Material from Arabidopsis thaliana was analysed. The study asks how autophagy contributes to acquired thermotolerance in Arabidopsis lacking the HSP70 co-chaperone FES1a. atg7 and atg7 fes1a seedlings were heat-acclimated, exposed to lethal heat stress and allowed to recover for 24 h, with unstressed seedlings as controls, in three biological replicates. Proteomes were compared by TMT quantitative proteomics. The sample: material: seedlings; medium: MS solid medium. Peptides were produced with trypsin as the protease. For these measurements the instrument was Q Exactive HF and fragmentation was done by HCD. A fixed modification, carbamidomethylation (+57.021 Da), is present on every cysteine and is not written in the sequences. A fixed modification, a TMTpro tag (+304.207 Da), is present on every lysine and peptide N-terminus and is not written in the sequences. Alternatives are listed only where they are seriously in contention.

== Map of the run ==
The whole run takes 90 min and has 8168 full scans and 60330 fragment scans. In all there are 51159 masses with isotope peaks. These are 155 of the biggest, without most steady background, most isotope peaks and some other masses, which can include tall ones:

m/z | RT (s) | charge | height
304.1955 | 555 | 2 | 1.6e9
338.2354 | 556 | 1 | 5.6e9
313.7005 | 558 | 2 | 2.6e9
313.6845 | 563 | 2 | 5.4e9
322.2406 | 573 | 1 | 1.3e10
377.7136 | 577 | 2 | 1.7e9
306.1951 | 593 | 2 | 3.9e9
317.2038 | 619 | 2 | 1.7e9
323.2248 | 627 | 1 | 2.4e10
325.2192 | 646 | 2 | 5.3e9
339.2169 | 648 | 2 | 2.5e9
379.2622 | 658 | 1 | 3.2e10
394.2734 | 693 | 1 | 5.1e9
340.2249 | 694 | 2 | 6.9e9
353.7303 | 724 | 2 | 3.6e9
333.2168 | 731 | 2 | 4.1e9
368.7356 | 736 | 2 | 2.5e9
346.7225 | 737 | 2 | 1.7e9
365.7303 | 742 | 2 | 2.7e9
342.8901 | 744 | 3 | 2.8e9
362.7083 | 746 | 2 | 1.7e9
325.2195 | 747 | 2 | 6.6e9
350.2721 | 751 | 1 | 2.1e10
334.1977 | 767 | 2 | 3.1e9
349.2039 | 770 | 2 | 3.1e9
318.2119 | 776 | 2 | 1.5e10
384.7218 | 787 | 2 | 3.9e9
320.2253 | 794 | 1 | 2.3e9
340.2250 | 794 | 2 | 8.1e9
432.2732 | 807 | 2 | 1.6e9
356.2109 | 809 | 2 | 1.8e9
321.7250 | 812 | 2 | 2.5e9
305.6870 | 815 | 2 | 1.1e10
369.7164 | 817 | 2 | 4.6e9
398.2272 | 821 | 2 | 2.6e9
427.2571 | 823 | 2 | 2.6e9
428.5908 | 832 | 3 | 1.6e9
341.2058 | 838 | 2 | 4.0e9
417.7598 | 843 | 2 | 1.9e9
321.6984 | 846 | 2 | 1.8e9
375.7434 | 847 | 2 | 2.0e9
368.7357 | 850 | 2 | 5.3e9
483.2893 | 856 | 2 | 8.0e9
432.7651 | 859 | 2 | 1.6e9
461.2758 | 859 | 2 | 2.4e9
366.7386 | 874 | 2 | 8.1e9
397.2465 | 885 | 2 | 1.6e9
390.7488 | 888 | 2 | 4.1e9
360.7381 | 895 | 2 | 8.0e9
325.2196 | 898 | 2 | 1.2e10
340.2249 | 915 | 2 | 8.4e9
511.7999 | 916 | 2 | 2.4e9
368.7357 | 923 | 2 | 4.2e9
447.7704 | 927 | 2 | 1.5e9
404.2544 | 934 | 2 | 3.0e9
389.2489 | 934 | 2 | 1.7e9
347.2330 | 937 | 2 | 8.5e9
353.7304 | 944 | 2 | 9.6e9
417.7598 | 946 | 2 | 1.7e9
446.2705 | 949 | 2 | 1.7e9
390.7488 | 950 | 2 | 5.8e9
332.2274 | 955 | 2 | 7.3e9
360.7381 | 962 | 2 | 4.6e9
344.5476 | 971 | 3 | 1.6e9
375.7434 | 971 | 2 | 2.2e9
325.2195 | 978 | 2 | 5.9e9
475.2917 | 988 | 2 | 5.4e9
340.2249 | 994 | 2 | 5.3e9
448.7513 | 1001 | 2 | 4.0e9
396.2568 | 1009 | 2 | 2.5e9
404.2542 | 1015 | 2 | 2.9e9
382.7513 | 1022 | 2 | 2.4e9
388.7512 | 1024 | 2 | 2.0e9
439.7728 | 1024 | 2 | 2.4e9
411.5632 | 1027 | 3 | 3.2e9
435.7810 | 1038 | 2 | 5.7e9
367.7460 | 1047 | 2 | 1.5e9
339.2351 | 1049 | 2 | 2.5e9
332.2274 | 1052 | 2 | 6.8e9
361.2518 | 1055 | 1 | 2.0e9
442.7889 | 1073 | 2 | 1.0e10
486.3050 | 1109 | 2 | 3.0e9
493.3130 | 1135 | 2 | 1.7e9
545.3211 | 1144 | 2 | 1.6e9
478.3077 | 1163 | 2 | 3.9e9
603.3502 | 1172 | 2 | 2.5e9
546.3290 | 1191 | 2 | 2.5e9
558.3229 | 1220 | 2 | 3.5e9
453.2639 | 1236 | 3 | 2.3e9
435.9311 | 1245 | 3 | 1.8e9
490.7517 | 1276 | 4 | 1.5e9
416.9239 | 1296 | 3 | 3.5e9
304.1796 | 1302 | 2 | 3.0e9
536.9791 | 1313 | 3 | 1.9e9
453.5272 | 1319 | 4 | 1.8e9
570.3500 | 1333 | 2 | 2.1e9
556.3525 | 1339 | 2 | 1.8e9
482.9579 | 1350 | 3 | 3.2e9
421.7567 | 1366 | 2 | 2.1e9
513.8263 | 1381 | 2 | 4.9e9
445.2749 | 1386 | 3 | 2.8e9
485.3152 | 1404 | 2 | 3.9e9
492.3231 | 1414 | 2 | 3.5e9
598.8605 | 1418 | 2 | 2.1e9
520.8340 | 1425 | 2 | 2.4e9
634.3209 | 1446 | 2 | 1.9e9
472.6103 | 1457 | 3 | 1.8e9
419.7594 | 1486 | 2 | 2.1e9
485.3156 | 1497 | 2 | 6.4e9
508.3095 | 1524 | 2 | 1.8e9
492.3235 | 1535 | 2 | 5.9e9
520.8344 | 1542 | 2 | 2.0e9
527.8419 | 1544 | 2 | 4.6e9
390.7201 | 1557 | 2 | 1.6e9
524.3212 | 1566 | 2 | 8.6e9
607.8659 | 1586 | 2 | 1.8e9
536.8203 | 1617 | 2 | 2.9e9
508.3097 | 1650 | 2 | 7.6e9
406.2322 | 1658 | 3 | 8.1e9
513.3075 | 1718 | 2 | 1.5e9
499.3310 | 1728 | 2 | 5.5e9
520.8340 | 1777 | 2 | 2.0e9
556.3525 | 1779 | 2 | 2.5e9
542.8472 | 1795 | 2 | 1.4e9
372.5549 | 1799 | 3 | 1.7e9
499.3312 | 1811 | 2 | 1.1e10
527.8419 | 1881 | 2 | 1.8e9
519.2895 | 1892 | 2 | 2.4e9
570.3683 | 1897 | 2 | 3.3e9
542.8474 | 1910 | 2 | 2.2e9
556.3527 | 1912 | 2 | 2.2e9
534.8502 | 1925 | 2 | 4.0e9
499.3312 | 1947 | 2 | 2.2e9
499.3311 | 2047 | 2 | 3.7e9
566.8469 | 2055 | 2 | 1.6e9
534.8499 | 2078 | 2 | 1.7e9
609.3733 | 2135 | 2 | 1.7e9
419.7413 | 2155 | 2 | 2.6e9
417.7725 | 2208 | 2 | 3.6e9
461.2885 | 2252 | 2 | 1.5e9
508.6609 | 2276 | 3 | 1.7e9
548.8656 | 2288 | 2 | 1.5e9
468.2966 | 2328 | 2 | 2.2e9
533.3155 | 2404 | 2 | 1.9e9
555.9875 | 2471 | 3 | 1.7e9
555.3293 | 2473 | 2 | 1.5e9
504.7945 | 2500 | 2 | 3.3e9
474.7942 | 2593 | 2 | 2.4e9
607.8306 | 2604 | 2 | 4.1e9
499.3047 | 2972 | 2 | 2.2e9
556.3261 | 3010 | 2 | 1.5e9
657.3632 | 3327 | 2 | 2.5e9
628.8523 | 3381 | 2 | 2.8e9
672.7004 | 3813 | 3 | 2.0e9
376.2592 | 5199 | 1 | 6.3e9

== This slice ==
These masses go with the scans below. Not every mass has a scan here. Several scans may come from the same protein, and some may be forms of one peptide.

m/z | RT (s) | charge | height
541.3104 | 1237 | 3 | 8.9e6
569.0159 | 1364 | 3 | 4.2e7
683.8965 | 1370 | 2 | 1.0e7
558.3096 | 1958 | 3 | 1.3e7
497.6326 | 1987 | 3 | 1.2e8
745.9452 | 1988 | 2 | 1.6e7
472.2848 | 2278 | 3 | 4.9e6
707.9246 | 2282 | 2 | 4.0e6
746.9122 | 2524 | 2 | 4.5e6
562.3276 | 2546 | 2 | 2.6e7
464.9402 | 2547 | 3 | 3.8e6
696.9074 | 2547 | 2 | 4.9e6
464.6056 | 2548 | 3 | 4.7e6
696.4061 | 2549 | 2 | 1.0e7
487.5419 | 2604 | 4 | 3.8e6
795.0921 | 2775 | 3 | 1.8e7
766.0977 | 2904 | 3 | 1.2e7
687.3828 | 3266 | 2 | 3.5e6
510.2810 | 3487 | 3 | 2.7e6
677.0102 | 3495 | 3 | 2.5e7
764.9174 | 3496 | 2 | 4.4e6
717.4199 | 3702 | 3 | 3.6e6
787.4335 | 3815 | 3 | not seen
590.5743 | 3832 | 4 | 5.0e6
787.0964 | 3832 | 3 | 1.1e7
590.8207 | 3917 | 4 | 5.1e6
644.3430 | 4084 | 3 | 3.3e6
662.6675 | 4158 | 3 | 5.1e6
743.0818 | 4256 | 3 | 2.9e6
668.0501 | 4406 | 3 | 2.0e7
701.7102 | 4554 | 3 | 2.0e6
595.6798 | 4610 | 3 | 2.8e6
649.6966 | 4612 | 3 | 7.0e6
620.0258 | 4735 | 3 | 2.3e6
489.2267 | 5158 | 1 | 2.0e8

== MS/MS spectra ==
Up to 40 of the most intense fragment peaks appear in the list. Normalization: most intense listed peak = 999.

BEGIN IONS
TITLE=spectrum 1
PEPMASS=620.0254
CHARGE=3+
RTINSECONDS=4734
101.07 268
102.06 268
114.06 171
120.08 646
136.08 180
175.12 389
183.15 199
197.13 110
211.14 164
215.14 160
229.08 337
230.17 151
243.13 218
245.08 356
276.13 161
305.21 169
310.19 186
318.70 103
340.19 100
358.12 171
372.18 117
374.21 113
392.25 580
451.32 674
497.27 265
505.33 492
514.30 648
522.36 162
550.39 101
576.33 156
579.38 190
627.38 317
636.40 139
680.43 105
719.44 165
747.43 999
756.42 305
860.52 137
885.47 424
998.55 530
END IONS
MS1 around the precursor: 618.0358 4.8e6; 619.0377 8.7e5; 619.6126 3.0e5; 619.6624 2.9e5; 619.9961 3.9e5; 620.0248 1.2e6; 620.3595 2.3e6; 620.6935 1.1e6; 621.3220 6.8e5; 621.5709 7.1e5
Best hit: SLNQILEEIPLER
Assignment confidence: very high, 99%
Ion assignments: immonium Q at 101.07; immonium E at 102.06; y1 at 175.12; internal-IP-CO at 183.15; internal-IP at 211.14; internal-LE-CO at 215.14; internal-LE at 243.13; intact tag at 305.21; internal-EIP at 340.19; internal-LEE at 372.18; b1 at 392.25; y4-NH3 at 497.27; b2 at 505.33; y4 at 514.30; y5 at 627.38; a4 at 719.44; b4 at 747.43; y6 at 756.42; b5 at 860.52; y7 at 885.47; y8 at 998.55

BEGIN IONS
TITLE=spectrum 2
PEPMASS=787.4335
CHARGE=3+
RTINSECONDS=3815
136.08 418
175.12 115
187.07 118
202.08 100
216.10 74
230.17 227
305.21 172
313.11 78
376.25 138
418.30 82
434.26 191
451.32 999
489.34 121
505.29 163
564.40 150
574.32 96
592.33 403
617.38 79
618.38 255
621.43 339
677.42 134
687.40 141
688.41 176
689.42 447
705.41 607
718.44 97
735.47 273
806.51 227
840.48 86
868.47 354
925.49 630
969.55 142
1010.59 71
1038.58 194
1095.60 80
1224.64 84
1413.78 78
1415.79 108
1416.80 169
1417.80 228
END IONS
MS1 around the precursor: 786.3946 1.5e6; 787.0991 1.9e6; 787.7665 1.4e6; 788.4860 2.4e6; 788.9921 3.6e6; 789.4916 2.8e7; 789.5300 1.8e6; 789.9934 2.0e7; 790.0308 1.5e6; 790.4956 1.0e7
Best hit: EASLYGLGENSQANGIK as its M+1 isotope
Assignment confidence: very high, 98%
Ion assignments: immonium Y at 136.08; internal-GE at 187.07; internal-NS at 202.08; internal-SQ at 216.10; intact tag at 305.21; b1 at 434.26; y1 at 451.32; b2 at 505.29; y2 at 564.40; b3-H2O at 574.32; b3 at 592.33; y3 at 621.43; a4 at 677.42; b4-H2O at 687.40; b4 at 705.41; y4-NH3 at 718.44; y4 at 735.47; y5 at 806.51; a5 at 840.48; b5 at 868.47; b6 at 925.49; a7 at 1010.59; b7 at 1038.58; b8 at 1095.60; b9 at 1224.64

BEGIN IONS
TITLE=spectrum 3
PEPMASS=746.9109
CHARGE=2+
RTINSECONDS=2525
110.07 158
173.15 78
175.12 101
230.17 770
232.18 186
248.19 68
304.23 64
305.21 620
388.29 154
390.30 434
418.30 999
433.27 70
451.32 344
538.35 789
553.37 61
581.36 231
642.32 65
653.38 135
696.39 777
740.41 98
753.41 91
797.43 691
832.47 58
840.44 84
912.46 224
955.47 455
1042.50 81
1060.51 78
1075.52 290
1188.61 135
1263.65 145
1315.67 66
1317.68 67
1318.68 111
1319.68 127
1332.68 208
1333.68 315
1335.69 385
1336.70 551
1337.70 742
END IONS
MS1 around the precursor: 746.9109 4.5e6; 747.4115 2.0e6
Best hit: LYDGSDSK
Assignment confidence: very high, 99%
Ion assignments: intact tag at 305.21; a1 at 390.30; b1 at 418.30; y1 at 451.32; y2 at 538.35; a2 at 553.37; b2 at 581.36; y3 at 653.38; b3 at 696.39; y4 at 740.41; b4 at 753.41; y5 at 797.43; b5 at 840.44; y6 at 912.46; b6 at 955.47; b7 at 1042.50; y7 at 1075.52

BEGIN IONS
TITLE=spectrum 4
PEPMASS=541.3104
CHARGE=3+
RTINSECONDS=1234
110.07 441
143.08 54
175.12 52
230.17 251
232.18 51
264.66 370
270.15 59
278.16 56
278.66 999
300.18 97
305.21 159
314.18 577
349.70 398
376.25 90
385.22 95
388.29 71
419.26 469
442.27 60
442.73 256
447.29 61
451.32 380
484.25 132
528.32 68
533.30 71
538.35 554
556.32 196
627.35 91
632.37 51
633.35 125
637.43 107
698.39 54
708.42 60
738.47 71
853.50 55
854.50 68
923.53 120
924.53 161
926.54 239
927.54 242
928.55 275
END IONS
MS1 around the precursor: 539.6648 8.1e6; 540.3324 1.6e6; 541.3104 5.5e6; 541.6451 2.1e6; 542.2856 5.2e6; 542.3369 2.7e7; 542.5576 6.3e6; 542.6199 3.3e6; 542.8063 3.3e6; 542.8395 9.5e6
Best hit: NHAAADTVSK
Assignment confidence: very high, 99%
Ion assignments: immonium H at 110.07; internal-AA at 143.08; b2-NH3++ at 270.15; b2++ at 278.66; intact tag at 305.21; b3++ at 314.18; b4++ at 349.70; b5++ at 385.22; b1 at 419.26; b6++ at 442.73; y1 at 451.32; b7-H2O++ at 484.25; a2 at 528.32; y2 at 538.35; b2 at 556.32; b3 at 627.35; b4 at 698.39; y4 at 738.47; y5 at 853.50; y6 at 924.53

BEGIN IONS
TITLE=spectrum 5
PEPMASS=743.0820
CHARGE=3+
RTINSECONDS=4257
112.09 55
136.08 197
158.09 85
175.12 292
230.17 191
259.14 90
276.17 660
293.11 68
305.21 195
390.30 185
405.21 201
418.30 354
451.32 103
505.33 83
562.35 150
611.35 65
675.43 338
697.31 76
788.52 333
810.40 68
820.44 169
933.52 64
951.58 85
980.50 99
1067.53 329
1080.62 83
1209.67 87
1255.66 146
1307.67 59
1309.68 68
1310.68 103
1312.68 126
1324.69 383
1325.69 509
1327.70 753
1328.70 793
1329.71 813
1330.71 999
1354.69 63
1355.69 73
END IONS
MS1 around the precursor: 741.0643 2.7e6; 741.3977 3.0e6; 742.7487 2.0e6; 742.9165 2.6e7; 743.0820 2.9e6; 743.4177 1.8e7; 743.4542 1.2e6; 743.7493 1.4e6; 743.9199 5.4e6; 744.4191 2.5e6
Best hit: SAVEEIVASPASAVCK as its M+1 isotope
Assignment confidence: moderate, 65%
Close rivals: SLGQFYFHQRLTNRR [very low, 10%]
More than one peptide fits the precursor and some of the fragments.
Ion assignments under the best match: intact tag at 305.21; y1 at 451.32; b3 at 562.35; y2 at 611.35; b5 at 820.44; b6 at 933.52

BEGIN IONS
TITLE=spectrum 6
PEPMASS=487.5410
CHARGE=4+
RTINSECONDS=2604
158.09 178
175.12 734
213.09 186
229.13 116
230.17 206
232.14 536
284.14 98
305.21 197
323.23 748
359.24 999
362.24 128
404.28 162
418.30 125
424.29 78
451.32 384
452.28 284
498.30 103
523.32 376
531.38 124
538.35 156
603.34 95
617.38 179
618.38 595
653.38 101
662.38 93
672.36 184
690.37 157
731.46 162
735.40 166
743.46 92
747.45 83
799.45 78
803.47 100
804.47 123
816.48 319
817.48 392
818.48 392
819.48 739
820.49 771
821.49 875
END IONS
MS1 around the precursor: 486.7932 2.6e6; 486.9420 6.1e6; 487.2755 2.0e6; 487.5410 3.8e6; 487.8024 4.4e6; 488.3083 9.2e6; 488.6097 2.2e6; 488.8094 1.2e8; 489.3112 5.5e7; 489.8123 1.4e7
Best hit: unidentified

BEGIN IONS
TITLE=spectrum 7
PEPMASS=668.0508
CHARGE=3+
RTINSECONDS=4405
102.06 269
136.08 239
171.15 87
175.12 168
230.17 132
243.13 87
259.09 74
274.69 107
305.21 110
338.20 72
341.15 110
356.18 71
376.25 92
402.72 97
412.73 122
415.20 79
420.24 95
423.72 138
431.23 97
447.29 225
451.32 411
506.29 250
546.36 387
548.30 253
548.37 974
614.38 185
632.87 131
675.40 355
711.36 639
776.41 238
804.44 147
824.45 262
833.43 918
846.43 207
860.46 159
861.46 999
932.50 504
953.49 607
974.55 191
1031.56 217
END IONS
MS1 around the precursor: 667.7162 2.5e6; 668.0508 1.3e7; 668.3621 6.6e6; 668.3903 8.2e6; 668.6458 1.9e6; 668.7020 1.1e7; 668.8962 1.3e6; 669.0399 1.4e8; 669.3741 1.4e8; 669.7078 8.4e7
Best hit: DQYLEISTSLPK
Assignment confidence: very high, 99%
Ion assignments: immonium E at 102.06; immonium Y at 136.08; y2++ at 274.69; intact tag at 305.21; b1 at 420.24; y1 at 451.32; b2 at 548.30; y2 at 548.37; b3 at 711.36; b4 at 824.45; b5 at 953.49

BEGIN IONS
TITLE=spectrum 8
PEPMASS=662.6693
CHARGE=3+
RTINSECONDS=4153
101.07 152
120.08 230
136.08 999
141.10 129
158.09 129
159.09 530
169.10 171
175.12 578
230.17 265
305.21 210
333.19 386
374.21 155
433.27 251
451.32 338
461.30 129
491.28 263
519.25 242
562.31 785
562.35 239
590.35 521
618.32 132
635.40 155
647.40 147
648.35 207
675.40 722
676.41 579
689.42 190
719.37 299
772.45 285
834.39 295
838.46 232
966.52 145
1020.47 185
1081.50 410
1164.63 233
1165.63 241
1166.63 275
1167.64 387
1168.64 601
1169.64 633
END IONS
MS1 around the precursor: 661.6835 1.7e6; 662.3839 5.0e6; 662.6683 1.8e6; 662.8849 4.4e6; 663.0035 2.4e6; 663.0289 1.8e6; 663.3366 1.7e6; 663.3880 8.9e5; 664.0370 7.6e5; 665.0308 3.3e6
Best hit: QELYQWDTVADSAR
Assignment confidence: very high, 99%
Ion assignments: immonium Q at 101.07; immonium Y at 136.08; y1-NH3 at 158.09; immonium W at 159.09; y1 at 175.12; intact tag at 305.21; y3 at 333.19; b1 at 433.27; y5 at 519.25; b2 at 562.31; y6 at 618.32; a3 at 647.40; b3 at 675.40; y7 at 719.37; y8 at 834.39; b4 at 838.46; b5 at 966.52; y9 at 1020.47

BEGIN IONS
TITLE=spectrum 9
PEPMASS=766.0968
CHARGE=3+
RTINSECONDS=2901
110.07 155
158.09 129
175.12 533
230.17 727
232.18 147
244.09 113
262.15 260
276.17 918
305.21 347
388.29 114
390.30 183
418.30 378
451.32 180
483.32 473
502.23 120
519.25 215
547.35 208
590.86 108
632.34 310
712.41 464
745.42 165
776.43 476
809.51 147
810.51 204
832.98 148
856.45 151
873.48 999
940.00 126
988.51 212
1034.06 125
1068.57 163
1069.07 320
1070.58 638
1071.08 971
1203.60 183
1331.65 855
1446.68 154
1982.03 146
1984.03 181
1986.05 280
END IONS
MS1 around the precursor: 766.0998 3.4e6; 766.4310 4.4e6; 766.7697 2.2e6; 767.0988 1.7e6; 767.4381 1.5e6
Best hit: LKDGASQDQILNETR
Assignment confidence: very high, 99%
Ion assignments: y1-NH3 at 158.09; y1 at 175.12; internal-QD at 244.09; y2 at 276.17; intact tag at 305.21; a1 at 390.30; b1 at 418.30; b3++ at 483.32; y4-NH3 at 502.23; y4 at 519.25; b5++ at 547.35; b6++ at 590.86; y5 at 632.34; b8++ at 712.41; y6 at 745.42; b9++ at 776.43; b10++ at 832.98; y7-NH3 at 856.45; y7 at 873.48; y14++ at 940.00; y8 at 988.51; y10 at 1203.60; y12 at 1331.65; y13 at 1446.68

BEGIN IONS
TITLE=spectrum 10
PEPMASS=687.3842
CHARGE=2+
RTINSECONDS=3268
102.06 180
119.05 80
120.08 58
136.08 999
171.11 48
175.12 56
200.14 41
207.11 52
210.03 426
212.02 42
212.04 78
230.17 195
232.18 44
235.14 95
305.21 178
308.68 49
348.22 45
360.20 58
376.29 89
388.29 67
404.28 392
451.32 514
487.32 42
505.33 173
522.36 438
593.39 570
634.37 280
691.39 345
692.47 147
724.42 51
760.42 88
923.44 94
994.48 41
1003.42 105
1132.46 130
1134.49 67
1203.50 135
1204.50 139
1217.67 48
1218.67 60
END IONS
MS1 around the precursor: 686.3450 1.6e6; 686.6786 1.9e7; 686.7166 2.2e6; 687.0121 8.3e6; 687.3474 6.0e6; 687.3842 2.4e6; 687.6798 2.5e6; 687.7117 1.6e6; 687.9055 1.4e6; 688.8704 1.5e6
Best hit: no reliable match

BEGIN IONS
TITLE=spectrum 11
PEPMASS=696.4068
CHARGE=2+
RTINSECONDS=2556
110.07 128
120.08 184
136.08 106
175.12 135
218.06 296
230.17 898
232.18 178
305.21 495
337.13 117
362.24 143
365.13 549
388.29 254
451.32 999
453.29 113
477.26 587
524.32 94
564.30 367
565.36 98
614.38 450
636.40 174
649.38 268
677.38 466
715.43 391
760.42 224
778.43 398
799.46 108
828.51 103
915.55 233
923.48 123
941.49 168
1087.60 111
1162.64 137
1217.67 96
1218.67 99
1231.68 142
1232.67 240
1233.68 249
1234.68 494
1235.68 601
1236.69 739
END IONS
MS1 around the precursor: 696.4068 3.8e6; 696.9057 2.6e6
Best hit: GDSLTYK
Assignment confidence: very high, 99%
Ion assignments: immonium Y at 136.08; intact tag at 305.21; b1 at 362.24; y1 at 451.32; b2 at 477.26; b3 at 564.30; y2 at 614.38; a4 at 649.38; b4 at 677.38; y3 at 715.43; b5-H2O at 760.42; b5 at 778.43; y4 at 828.51; y5 at 915.55; b6-H2O at 923.48; b6 at 941.49

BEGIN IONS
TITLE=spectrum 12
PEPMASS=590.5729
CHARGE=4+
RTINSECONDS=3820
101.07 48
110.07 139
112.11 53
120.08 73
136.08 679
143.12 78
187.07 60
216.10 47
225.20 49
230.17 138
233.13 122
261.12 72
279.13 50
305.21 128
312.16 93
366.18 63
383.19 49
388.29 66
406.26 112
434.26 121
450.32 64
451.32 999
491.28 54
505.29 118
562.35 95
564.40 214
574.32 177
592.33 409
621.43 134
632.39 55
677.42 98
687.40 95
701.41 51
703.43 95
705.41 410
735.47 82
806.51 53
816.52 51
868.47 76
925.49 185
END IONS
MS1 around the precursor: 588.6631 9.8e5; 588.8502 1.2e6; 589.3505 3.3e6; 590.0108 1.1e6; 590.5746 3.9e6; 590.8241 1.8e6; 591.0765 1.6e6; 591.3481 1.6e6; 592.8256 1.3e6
Best hit: EASLYGLGENSQANGIK
Assignment confidence: very high, 99%
Ion assignments: immonium Q at 101.07; immonium Y at 136.08; internal-GE at 187.07; internal-SQ at 216.10; intact tag at 305.21; a1 at 406.26; b1 at 434.26; y1 at 451.32; b2 at 505.29; y2 at 564.40; b3-H2O at 574.32; b3 at 592.33; y3 at 621.43; a4 at 677.42; b4-H2O at 687.40; b4 at 705.41; y4 at 735.47; y5 at 806.51; b5 at 868.47; b6 at 925.49

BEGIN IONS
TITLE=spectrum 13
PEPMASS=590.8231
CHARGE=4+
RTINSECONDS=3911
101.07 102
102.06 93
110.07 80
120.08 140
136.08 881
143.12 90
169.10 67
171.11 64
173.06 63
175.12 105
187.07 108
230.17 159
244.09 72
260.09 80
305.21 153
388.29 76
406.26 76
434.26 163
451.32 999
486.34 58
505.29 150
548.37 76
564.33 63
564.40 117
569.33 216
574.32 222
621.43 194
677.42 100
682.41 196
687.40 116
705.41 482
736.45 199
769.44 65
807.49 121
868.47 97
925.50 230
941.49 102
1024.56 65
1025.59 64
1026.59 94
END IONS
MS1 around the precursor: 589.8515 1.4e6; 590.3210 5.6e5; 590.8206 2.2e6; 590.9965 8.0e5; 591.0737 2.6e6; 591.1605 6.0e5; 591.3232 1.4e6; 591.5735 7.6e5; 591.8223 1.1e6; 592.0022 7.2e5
Compared with scan 12, this peptide measures about 1.00 Da heavier. Shared peaks include that scan's b1, b2, b4, b5, b6, y1, y2 and y3. Moved by the same mass: scan 12's y4 to 736.45, y5 to 807.49.
Best hit: EASLYGLGENSQAN(+0.98)GIK
Assignment confidence: very high, 99%
Ion assignments: immonium Q at 101.07; immonium E at 102.06; immonium Y at 136.08; internal-GL-CO at 143.12; internal-GL at 171.11; internal-N(+0.98)G at 173.06; internal-GE at 187.07; internal-EN at 244.09; intact tag at 305.21; a1 at 406.26; b1 at 434.26; y1 at 451.32; b2 at 505.29; a3 at 564.33; y2 at 564.40; b3-H2O at 574.32; y3 at 621.43; a4 at 677.42; b4-H2O at 687.40; b4 at 705.41; y4 at 736.45; y5 at 807.49; b5 at 868.47; b6 at 925.50

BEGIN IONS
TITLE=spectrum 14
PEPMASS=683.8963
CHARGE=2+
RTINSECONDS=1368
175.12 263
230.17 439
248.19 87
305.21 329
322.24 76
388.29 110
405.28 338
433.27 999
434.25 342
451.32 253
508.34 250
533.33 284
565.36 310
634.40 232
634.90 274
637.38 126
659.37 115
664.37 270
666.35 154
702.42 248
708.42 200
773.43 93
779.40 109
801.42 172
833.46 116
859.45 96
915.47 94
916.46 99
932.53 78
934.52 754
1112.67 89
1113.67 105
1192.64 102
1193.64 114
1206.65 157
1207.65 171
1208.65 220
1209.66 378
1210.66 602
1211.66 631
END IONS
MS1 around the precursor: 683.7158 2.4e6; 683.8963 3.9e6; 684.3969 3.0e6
Best hit: QPEAEGK
Assignment confidence: very high, 99%
Ion assignments: intact tag at 305.21; a1 at 405.28; b1 at 433.27; y1 at 451.32; y2 at 508.34; y3 at 637.38; b3 at 659.37; y4 at 708.42; b5 at 859.45; y6 at 934.52

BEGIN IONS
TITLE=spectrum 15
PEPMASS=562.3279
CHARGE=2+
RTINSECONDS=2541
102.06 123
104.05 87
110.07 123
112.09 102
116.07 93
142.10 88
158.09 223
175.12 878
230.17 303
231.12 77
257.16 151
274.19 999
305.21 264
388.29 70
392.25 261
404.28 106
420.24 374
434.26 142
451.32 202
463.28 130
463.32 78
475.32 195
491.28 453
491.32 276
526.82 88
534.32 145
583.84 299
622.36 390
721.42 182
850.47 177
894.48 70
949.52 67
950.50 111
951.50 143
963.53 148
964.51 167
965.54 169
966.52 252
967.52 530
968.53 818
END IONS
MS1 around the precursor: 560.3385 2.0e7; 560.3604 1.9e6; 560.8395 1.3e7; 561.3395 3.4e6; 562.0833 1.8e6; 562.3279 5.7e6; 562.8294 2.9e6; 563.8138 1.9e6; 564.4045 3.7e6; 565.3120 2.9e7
Best hit: SVMVEVR
Assignment confidence: very high, 99%
Ion assignments: immonium E at 102.06; immonium M at 104.05; immonium R-NH3 at 112.09; y1-NH3 at 158.09; y1 at 175.12; y2-NH3 at 257.16; y2 at 274.19; intact tag at 305.21; b1 at 392.25; a2 at 463.32; b2 at 491.32; b3 at 622.36; b4 at 721.42; b5 at 850.47

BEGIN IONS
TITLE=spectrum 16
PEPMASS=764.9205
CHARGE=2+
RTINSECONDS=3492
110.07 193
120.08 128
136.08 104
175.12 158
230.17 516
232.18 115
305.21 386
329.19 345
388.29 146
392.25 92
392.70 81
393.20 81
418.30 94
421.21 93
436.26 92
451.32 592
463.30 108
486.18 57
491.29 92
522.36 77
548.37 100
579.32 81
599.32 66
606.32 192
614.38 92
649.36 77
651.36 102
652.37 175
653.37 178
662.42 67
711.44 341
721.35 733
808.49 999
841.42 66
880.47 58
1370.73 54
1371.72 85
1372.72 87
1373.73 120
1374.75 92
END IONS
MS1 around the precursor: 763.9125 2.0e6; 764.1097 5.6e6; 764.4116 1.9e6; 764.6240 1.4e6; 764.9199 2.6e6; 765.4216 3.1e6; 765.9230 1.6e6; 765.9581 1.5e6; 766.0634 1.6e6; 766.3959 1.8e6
Best hit: WDDPPYK
Assignment confidence: very high, 99%
Ion assignments: immonium Y at 136.08; intact tag at 305.21; y1 at 451.32; a1 at 463.30; b1 at 491.29; b2 at 606.32; y2 at 614.38; y3 at 711.44; b3 at 721.35; y4 at 808.49

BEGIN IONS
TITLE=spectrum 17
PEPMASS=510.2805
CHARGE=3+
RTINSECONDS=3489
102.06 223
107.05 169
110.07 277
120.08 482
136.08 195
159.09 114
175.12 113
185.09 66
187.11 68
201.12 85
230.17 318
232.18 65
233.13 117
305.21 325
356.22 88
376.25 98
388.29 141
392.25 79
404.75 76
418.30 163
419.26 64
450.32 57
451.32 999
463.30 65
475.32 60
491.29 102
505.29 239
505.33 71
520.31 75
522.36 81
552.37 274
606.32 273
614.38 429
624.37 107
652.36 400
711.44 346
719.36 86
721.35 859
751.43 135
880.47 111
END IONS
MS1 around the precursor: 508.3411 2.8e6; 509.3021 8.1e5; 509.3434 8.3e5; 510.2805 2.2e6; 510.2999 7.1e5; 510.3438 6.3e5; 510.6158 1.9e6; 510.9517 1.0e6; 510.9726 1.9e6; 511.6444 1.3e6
The same neutral mass as scan 16, in a different charge state and at about the same time. Shared peaks include that scan's b1, b2, b3, y1, y2 and y3.
Best hit: WDDPPYK
Assignment confidence: very high, 99%
Ion assignments: immonium Y at 136.08; immonium W at 159.09; intact tag at 305.21; y3++ at 356.22; y4++ at 404.75; y1 at 451.32; a1 at 463.30; b1 at 491.29; b2 at 606.32; y2 at 614.38; y3 at 711.44; b3 at 721.35

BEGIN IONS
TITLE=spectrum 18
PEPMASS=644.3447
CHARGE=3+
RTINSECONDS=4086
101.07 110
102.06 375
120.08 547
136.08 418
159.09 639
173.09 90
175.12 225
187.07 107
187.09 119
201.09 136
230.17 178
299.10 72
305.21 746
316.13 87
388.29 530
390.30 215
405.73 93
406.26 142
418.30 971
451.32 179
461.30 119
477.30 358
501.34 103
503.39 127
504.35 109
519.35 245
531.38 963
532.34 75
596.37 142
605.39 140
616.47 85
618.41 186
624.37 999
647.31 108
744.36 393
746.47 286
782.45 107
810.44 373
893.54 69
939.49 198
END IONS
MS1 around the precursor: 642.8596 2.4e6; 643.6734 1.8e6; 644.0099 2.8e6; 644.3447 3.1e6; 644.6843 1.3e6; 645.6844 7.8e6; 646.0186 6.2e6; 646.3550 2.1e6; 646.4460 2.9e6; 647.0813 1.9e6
Best hit: LTVQFYEPSAAQDR as its M+2 isotope
Assignment confidence: very high, 99%
Ion assignments: immonium Q at 101.07; immonium E at 102.06; immonium F at 120.08; immonium Y at 136.08; y1 at 175.12; intact tag at 305.21; a1 at 390.30; b1 at 418.30; b2-H2O at 501.34; b2 at 519.35; b3 at 618.41; y6 at 647.31; y7 at 744.36; b4 at 746.47; b5 at 893.54

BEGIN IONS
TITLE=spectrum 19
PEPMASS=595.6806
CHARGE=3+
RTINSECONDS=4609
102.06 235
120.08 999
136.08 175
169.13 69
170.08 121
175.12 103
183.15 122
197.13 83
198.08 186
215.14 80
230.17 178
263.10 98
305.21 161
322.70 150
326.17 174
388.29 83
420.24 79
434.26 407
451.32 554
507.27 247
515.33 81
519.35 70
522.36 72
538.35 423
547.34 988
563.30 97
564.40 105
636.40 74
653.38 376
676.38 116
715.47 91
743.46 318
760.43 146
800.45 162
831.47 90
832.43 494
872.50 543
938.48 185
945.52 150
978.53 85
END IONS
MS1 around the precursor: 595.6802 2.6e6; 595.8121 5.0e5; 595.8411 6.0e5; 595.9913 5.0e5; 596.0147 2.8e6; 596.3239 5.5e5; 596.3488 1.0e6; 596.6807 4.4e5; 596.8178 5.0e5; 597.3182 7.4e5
Best hit: ELPVEIFDSK
Assignment confidence: very high, 99%
Ion assignments: immonium E at 102.06; immonium F at 120.08; internal-PV-CO at 169.13; internal-PV at 197.13; internal-FD at 263.10; intact tag at 305.21; internal-PVE at 326.17; b1 at 434.26; y1 at 451.32; a2 at 519.35; y2 at 538.35; b2 at 547.34; y3 at 653.38; a4 at 715.47; b4 at 743.46; y4 at 800.45; b5 at 872.50

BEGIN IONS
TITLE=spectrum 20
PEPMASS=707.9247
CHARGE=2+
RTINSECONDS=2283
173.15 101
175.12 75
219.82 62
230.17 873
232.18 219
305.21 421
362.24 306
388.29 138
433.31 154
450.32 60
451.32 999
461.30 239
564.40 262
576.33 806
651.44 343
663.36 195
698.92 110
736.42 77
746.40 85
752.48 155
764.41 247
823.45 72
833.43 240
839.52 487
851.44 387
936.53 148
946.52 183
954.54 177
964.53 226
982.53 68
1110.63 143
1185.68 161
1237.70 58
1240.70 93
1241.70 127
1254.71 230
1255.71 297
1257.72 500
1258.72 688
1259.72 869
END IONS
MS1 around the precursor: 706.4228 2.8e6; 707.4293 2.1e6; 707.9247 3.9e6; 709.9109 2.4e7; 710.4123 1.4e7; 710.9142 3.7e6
Best hit: GVDSTSIK
Assignment confidence: very high, 99%
Ion assignments: intact tag at 305.21; b1 at 362.24; a2 at 433.31; y1 at 451.32; b2 at 461.30; y2 at 564.40; b3 at 576.33; y3 at 651.44; b4 at 663.36; parent-H2O++ at 698.92; a5 at 736.42; b5-H2O at 746.40; y4 at 752.48; b5 at 764.41; a6 at 823.45; b6-H2O at 833.43; y5 at 839.52; b6 at 851.44; y6-H2O at 936.53; b7-H2O at 946.52; y6 at 954.54; b7 at 964.53

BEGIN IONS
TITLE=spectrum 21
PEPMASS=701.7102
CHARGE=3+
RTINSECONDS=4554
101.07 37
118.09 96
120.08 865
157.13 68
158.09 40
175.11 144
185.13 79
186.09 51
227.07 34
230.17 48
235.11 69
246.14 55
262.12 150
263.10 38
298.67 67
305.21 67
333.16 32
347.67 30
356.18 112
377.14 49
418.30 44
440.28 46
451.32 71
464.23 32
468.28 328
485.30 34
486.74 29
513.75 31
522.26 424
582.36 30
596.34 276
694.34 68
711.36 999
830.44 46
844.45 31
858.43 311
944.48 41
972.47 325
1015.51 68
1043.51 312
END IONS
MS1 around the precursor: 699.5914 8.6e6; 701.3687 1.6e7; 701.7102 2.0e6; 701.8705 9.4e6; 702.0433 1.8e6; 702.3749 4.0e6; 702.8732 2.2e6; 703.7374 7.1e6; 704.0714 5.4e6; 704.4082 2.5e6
Best hit: LYLDEDELPEMK
Assignment confidence: high, 90%
Ion assignments: intact tag at 305.21; b1 at 418.30; y1 at 451.32; y2 at 582.36

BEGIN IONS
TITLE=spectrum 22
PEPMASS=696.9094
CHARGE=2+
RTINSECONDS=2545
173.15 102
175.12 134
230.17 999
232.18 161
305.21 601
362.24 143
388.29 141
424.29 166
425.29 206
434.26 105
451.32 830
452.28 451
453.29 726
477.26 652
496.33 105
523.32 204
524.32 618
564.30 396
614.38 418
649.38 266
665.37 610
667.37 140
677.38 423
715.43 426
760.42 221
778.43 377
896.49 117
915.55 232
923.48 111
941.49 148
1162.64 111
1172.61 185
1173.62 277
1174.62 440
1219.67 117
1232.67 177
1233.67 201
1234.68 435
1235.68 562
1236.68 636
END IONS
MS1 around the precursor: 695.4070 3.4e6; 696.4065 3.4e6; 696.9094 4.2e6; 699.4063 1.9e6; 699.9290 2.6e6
Best hit: GDSLTYK as its M+1 isotope
Assignment confidence: very high, 99%
Ion assignments: intact tag at 305.21; b1 at 362.24; y1 at 451.32; b2 at 477.26; b3 at 564.30; y2 at 614.38; a4 at 649.38; b4 at 677.38; y3 at 715.43; b5-H2O at 760.42; b5 at 778.43; y5 at 915.55; b6-H2O at 923.48; b6 at 941.49

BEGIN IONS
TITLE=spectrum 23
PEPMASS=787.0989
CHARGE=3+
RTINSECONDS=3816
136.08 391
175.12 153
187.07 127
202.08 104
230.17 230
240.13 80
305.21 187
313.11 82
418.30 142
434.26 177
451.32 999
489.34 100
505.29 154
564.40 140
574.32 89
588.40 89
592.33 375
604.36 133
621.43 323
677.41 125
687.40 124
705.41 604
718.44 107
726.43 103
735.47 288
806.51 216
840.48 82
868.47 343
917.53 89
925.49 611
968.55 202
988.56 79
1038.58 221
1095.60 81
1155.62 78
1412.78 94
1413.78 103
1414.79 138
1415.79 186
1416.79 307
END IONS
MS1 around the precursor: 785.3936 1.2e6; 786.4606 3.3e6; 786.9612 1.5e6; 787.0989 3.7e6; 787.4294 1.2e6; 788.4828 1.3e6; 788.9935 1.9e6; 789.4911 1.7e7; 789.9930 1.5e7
Same neutral mass as scan 12, in a different charge state and at about the same time. Shared peaks include that scan's b4, b5, b6, y1, y2, y3, y4 and y5.
Best hit: EASLYGLGENSQANGIK
Assignment confidence: very high, 99%
Ion assignments: immonium Y at 136.08; internal-GE at 187.07; internal-NS at 202.08; intact tag at 305.21; b1 at 434.26; y1 at 451.32; b2 at 505.29; y2 at 564.40; b3-H2O at 574.32; b3 at 592.33; y3 at 621.43; a4 at 677.41; b4-H2O at 687.40; b4 at 705.41; y4-NH3 at 718.44; y4 at 735.47; y5 at 806.51; a5 at 840.48; b5 at 868.47; y6-NH3 at 917.53; b6 at 925.49; b7 at 1038.58; b8 at 1095.60
Another precursor seems to contribute: LADLEAAPAAVAR/2 at m/z 786.46, with y1 at 175.12; b2 at 489.34; b3 at 604.36; y8 at 726.43; y10 at 968.55; b7 at 988.56

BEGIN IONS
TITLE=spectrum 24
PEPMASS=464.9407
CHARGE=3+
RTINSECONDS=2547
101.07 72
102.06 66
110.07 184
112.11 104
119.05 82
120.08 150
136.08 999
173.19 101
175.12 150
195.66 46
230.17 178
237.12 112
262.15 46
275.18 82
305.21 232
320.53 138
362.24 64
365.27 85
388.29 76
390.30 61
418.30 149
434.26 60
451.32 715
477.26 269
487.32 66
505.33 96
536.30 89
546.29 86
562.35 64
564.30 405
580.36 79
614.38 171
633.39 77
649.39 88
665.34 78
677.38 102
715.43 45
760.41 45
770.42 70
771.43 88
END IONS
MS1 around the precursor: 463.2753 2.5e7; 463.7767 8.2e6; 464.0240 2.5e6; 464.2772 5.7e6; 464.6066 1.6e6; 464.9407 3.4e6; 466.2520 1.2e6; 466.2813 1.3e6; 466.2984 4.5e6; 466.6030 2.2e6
Best hit: GDSLTYK as its M+1 isotope
Assignment confidence: very high, 99%
Ion assignments: immonium Y at 136.08; intact tag at 305.21; b1 at 362.24; y1 at 451.32; b2 at 477.26; a3 at 536.30; b3-H2O at 546.29; b3 at 564.30; y2 at 614.38; a4 at 649.39; b4 at 677.38; y3 at 715.43; b5-H2O at 760.41

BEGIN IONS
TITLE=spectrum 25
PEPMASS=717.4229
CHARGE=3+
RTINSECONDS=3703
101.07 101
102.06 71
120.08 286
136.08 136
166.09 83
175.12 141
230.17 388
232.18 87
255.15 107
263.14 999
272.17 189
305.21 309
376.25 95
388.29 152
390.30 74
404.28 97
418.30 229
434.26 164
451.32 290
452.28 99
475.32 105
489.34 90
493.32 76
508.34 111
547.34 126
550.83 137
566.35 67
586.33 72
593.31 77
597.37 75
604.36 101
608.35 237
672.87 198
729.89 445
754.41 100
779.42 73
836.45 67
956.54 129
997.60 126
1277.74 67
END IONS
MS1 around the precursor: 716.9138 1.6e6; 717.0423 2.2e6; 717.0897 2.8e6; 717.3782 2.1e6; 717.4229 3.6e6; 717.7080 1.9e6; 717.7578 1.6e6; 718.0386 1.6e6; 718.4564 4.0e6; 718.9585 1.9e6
Best hit: ELVKDLQEVNTPR as its M+1 isotope
Assignment confidence: high, 90%
Ion assignments: immonium Q at 101.07; immonium E at 102.06; y1 at 175.12; y2-NH3 at 255.15; y2 at 272.17; intact tag at 305.21; b1 at 434.26; b2 at 547.34; y5 at 586.33; b5++ at 597.37

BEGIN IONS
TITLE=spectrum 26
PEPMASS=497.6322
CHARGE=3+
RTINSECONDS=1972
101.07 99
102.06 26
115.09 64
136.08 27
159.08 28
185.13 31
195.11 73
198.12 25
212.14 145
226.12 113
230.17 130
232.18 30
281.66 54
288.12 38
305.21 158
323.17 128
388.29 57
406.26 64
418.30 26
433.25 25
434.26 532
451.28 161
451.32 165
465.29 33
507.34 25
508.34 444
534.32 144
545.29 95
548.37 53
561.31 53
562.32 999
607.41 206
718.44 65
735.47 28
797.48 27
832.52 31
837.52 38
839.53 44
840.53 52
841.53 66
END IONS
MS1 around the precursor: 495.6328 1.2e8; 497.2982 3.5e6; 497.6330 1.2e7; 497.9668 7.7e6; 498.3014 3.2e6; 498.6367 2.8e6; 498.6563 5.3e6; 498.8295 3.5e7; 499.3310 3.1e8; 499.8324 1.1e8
Best hit: EQPPQVGK
Assignment confidence: very high, 99%
Ion assignments: immonium Q at 101.07; immonium E at 102.06; internal-PP at 195.11; internal-QP-CO at 198.12; internal-QP at 226.12; intact tag at 305.21; internal-QPP at 323.17; a1 at 406.26; b1 at 434.26; y1 at 451.32; y6++ at 465.29; y2 at 508.34; a2 at 534.32; b2-NH3 at 545.29; b2 at 562.32; y3 at 607.41; y4-NH3 at 718.44; y4 at 735.47; y5 at 832.52

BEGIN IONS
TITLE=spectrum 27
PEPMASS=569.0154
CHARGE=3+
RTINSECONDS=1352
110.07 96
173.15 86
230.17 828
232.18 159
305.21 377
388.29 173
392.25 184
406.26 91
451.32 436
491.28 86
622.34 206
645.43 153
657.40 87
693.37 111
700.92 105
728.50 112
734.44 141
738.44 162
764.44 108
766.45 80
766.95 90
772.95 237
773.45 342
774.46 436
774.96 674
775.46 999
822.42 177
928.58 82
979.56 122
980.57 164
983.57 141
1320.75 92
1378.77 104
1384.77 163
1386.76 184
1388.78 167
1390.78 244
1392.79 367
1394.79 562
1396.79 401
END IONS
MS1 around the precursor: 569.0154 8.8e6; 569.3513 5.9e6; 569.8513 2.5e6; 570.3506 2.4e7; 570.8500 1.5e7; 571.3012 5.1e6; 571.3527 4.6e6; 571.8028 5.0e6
Best hit: STEAEKK
Assignment confidence: high, 90%
Ion assignments: intact tag at 305.21; b1 at 392.25; y1 at 451.32; b3 at 622.34; y6++ at 657.40; b4 at 693.37; b5 at 822.42

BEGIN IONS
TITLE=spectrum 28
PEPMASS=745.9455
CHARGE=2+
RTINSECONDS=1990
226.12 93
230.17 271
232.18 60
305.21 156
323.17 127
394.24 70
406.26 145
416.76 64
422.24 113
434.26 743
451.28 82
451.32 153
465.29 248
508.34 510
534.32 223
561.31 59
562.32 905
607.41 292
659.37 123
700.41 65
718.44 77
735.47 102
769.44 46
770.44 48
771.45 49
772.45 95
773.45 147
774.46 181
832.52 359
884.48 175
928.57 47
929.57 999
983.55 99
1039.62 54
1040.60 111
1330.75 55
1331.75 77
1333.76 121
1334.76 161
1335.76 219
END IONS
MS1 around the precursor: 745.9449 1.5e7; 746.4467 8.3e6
Same neutral mass as scan 26, at another charge and at about the same time. The peaks in common include that scan's b1, b2, y1, y2, y3, y4, y5 and y6++.
Best hit: EQPPQVGK
Assignment confidence: very high, 99%
Ion assignments: internal-QP at 226.12; intact tag at 305.21; internal-QPP at 323.17; a1 at 406.26; y5++ at 416.76; internal-PPQV at 422.24; b1 at 434.26; y1 at 451.32; y6++ at 465.29; y2 at 508.34; a2 at 534.32; b2 at 562.32; y3 at 607.41; b3 at 659.37; y4-NH3 at 718.44; y4 at 735.47; y5 at 832.52; b5 at 884.48; y6 at 929.57; b6 at 983.55; y7-NH3 at 1040.60

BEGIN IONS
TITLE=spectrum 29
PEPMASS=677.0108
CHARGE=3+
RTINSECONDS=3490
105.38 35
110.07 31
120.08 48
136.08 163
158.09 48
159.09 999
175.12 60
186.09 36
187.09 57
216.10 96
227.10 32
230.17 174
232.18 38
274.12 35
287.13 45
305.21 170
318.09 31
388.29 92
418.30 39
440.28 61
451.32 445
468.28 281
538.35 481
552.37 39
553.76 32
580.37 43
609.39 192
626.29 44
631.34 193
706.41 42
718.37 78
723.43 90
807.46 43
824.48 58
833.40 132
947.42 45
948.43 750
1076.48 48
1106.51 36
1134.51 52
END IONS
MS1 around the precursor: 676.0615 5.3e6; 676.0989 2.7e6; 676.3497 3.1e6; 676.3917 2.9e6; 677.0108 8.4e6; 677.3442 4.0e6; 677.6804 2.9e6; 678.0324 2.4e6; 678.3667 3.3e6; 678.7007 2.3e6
Best hit: YYSDDWATNASK
Assignment confidence: very high, 99%
Ion assignments: immonium Y at 136.08; internal-NA-CO at 158.09; immonium W at 159.09; internal-NA at 186.09; internal-TN at 216.10; internal-ATN at 287.13; intact tag at 305.21; internal-SDD at 318.09; a1 at 440.28; y1 at 451.32; b1 at 468.28; y2 at 538.35; y3 at 609.39; b2 at 631.34; y4-NH3 at 706.41; b3 at 718.37; y4 at 723.43; y5-NH3 at 807.46; y5 at 824.48; b4 at 833.40; b5 at 948.43; a6 at 1106.51; b6 at 1134.51

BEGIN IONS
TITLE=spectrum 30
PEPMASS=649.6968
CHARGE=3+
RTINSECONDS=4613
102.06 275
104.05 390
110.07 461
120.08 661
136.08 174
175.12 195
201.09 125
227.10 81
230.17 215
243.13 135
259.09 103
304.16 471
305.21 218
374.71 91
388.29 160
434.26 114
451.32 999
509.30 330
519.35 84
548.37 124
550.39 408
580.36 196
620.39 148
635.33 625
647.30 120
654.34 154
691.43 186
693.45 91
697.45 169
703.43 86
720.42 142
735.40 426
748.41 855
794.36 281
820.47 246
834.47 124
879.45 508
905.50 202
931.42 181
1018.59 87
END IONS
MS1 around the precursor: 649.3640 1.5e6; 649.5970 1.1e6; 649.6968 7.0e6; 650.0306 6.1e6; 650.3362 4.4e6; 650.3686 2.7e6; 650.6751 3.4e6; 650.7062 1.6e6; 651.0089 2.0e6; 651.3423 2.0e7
Best hit: ESNLMLEEFVK
Assignment confidence: very high, 99%
Ion assignments: immonium E at 102.06; immonium M at 104.05; immonium F at 120.08; internal-LE at 243.13; internal-EE at 259.09; intact tag at 305.21; b1 at 434.26; y1 at 451.32; y2 at 550.39; b3 at 635.33; y3 at 697.45; a4 at 720.42; b4 at 748.41; b5 at 879.45
Another precursor seems to contribute: GFPEVALHFVEDER/3 at m/z 650.34, with y1 at 175.12; y2 at 304.16; b2 at 509.30; y5 at 647.30; b4 at 735.40; y6 at 794.36; b5 at 834.47; b6 at 905.50; y7 at 931.42; b7 at 1018.59

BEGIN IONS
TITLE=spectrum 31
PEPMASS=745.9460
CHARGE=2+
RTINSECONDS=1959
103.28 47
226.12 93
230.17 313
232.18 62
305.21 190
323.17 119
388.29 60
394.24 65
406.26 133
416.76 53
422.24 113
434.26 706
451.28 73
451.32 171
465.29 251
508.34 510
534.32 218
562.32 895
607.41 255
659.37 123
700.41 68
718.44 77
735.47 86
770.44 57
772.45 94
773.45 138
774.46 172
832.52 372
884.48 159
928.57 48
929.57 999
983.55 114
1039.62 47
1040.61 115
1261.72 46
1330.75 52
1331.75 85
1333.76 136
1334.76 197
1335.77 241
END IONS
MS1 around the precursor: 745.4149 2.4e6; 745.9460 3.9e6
The same precursor as scan 28. The peaks in common include that scan's y1, y2, y3, y4, y5, y5++, y6 and y6++.
Best hit: EQPPQVGK
Assignment confidence: very high, 99%
Ion assignments: internal-QP at 226.12; intact tag at 305.21; internal-QPP at 323.17; a1 at 406.26; y5++ at 416.76; internal-PPQV at 422.24; b1 at 434.26; y1 at 451.32; y6++ at 465.29; y2 at 508.34; a2 at 534.32; b2 at 562.32; y3 at 607.41; b3 at 659.37; y4-NH3 at 718.44; y4 at 735.47; y5 at 832.52; b5 at 884.48; y6 at 929.57; b6 at 983.55; y7-NH3 at 1040.61

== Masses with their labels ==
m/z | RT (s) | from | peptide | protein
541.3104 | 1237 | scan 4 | NHAAADTVSK | TPLATE
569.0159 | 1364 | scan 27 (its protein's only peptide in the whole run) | STEAEKK | SRP14 (rests on one peptide)
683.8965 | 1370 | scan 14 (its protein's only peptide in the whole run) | QPEAEGK | atpH (rests on one peptide)
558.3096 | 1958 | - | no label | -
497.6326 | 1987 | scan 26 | EQPPQVGK | XYL1
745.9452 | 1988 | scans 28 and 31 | EQPPQVGK | XYL1
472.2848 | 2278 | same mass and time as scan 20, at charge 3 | GVDSTSIK | TPLATE
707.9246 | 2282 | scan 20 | GVDSTSIK | TPLATE
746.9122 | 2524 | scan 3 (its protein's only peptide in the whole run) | LYDGSDSK | MSBP2 (rests on one peptide)
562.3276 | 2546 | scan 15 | SVMVEVR | XYL1
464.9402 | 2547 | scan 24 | GDSLTYK as its M+1 isotope | XYL1 (or a close relative)
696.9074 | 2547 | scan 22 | GDSLTYK as its M+1 isotope | XYL1 (or a close relative)
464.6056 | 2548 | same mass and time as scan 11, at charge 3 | GDSLTYK | XYL1 (or a close relative)
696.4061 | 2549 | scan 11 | GDSLTYK | XYL1 (or a close relative)
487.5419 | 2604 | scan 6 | no label | -
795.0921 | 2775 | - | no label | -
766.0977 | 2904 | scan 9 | LKDGASQDQILNETR | TPLATE
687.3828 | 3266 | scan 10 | no label | -
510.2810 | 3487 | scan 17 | WDDPPYK | XYL1
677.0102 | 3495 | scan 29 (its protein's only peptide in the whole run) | YYSDDWATNASK | At4g08520 (rests on one peptide)
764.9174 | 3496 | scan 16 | WDDPPYK | XYL1
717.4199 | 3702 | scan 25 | ELVKDLQEVNTPR as its M+1 isotope | TPLATE
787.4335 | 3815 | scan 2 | EASLYGLGENSQANGIK as its M+1 isotope | XYL1
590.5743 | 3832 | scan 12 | EASLYGLGENSQANGIK | XYL1
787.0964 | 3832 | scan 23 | EASLYGLGENSQANGIK | XYL1
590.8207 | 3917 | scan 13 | EASLYGLGENSQAN(+0.98)GIK | XYL1
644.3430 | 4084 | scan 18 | LTVQFYEPSAAQDR as its M+2 isotope | TPLATE
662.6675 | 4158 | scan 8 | QELYQWDTVADSAR | XYL1
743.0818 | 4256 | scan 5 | SAVEEIVASPASAVCK as its M+1 isotope (uncertain) | TPLATE, if the peptide is right
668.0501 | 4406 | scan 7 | DQYLEISTSLPK | XYL1 (or a close relative)
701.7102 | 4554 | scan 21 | LYLDEDELPEMK | XYL1
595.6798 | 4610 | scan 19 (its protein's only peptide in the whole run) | ELPVEIFDSK | Uncharacterized protein (A0A654EZE2) (rests on one peptide)
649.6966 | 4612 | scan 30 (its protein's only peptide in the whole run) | ESNLMLEEFVK | SIRB (rests on one peptide)
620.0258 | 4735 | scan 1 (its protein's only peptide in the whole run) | SLNQILEEIPLER | RH10 (rests on one peptide)
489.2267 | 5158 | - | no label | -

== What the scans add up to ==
- Scans 2, 7, 8, 11, 12, 13, 15, 16, 17, 21, 22, 23, 24, 26, 28 and 31: 8 peptides of Alpha-xylosidase 1 (XYL1, Q9S7Y7). These scans cover residues 102-109, 162-190, 249-255, 482-488, 629-642, 791-802 and 890-896 of its 915 residues. 2 of the peptides could also come from a close relative.
- Scans 4, 9, 18, 20 and 25: 5 peptides of Protein TPLATE (TPLATE, F4J8D3). These scans cover residues 549-563, 570-582, 669-678, 716-729 and 757-764 of its 1176 residues. Scan 5 may belong here too.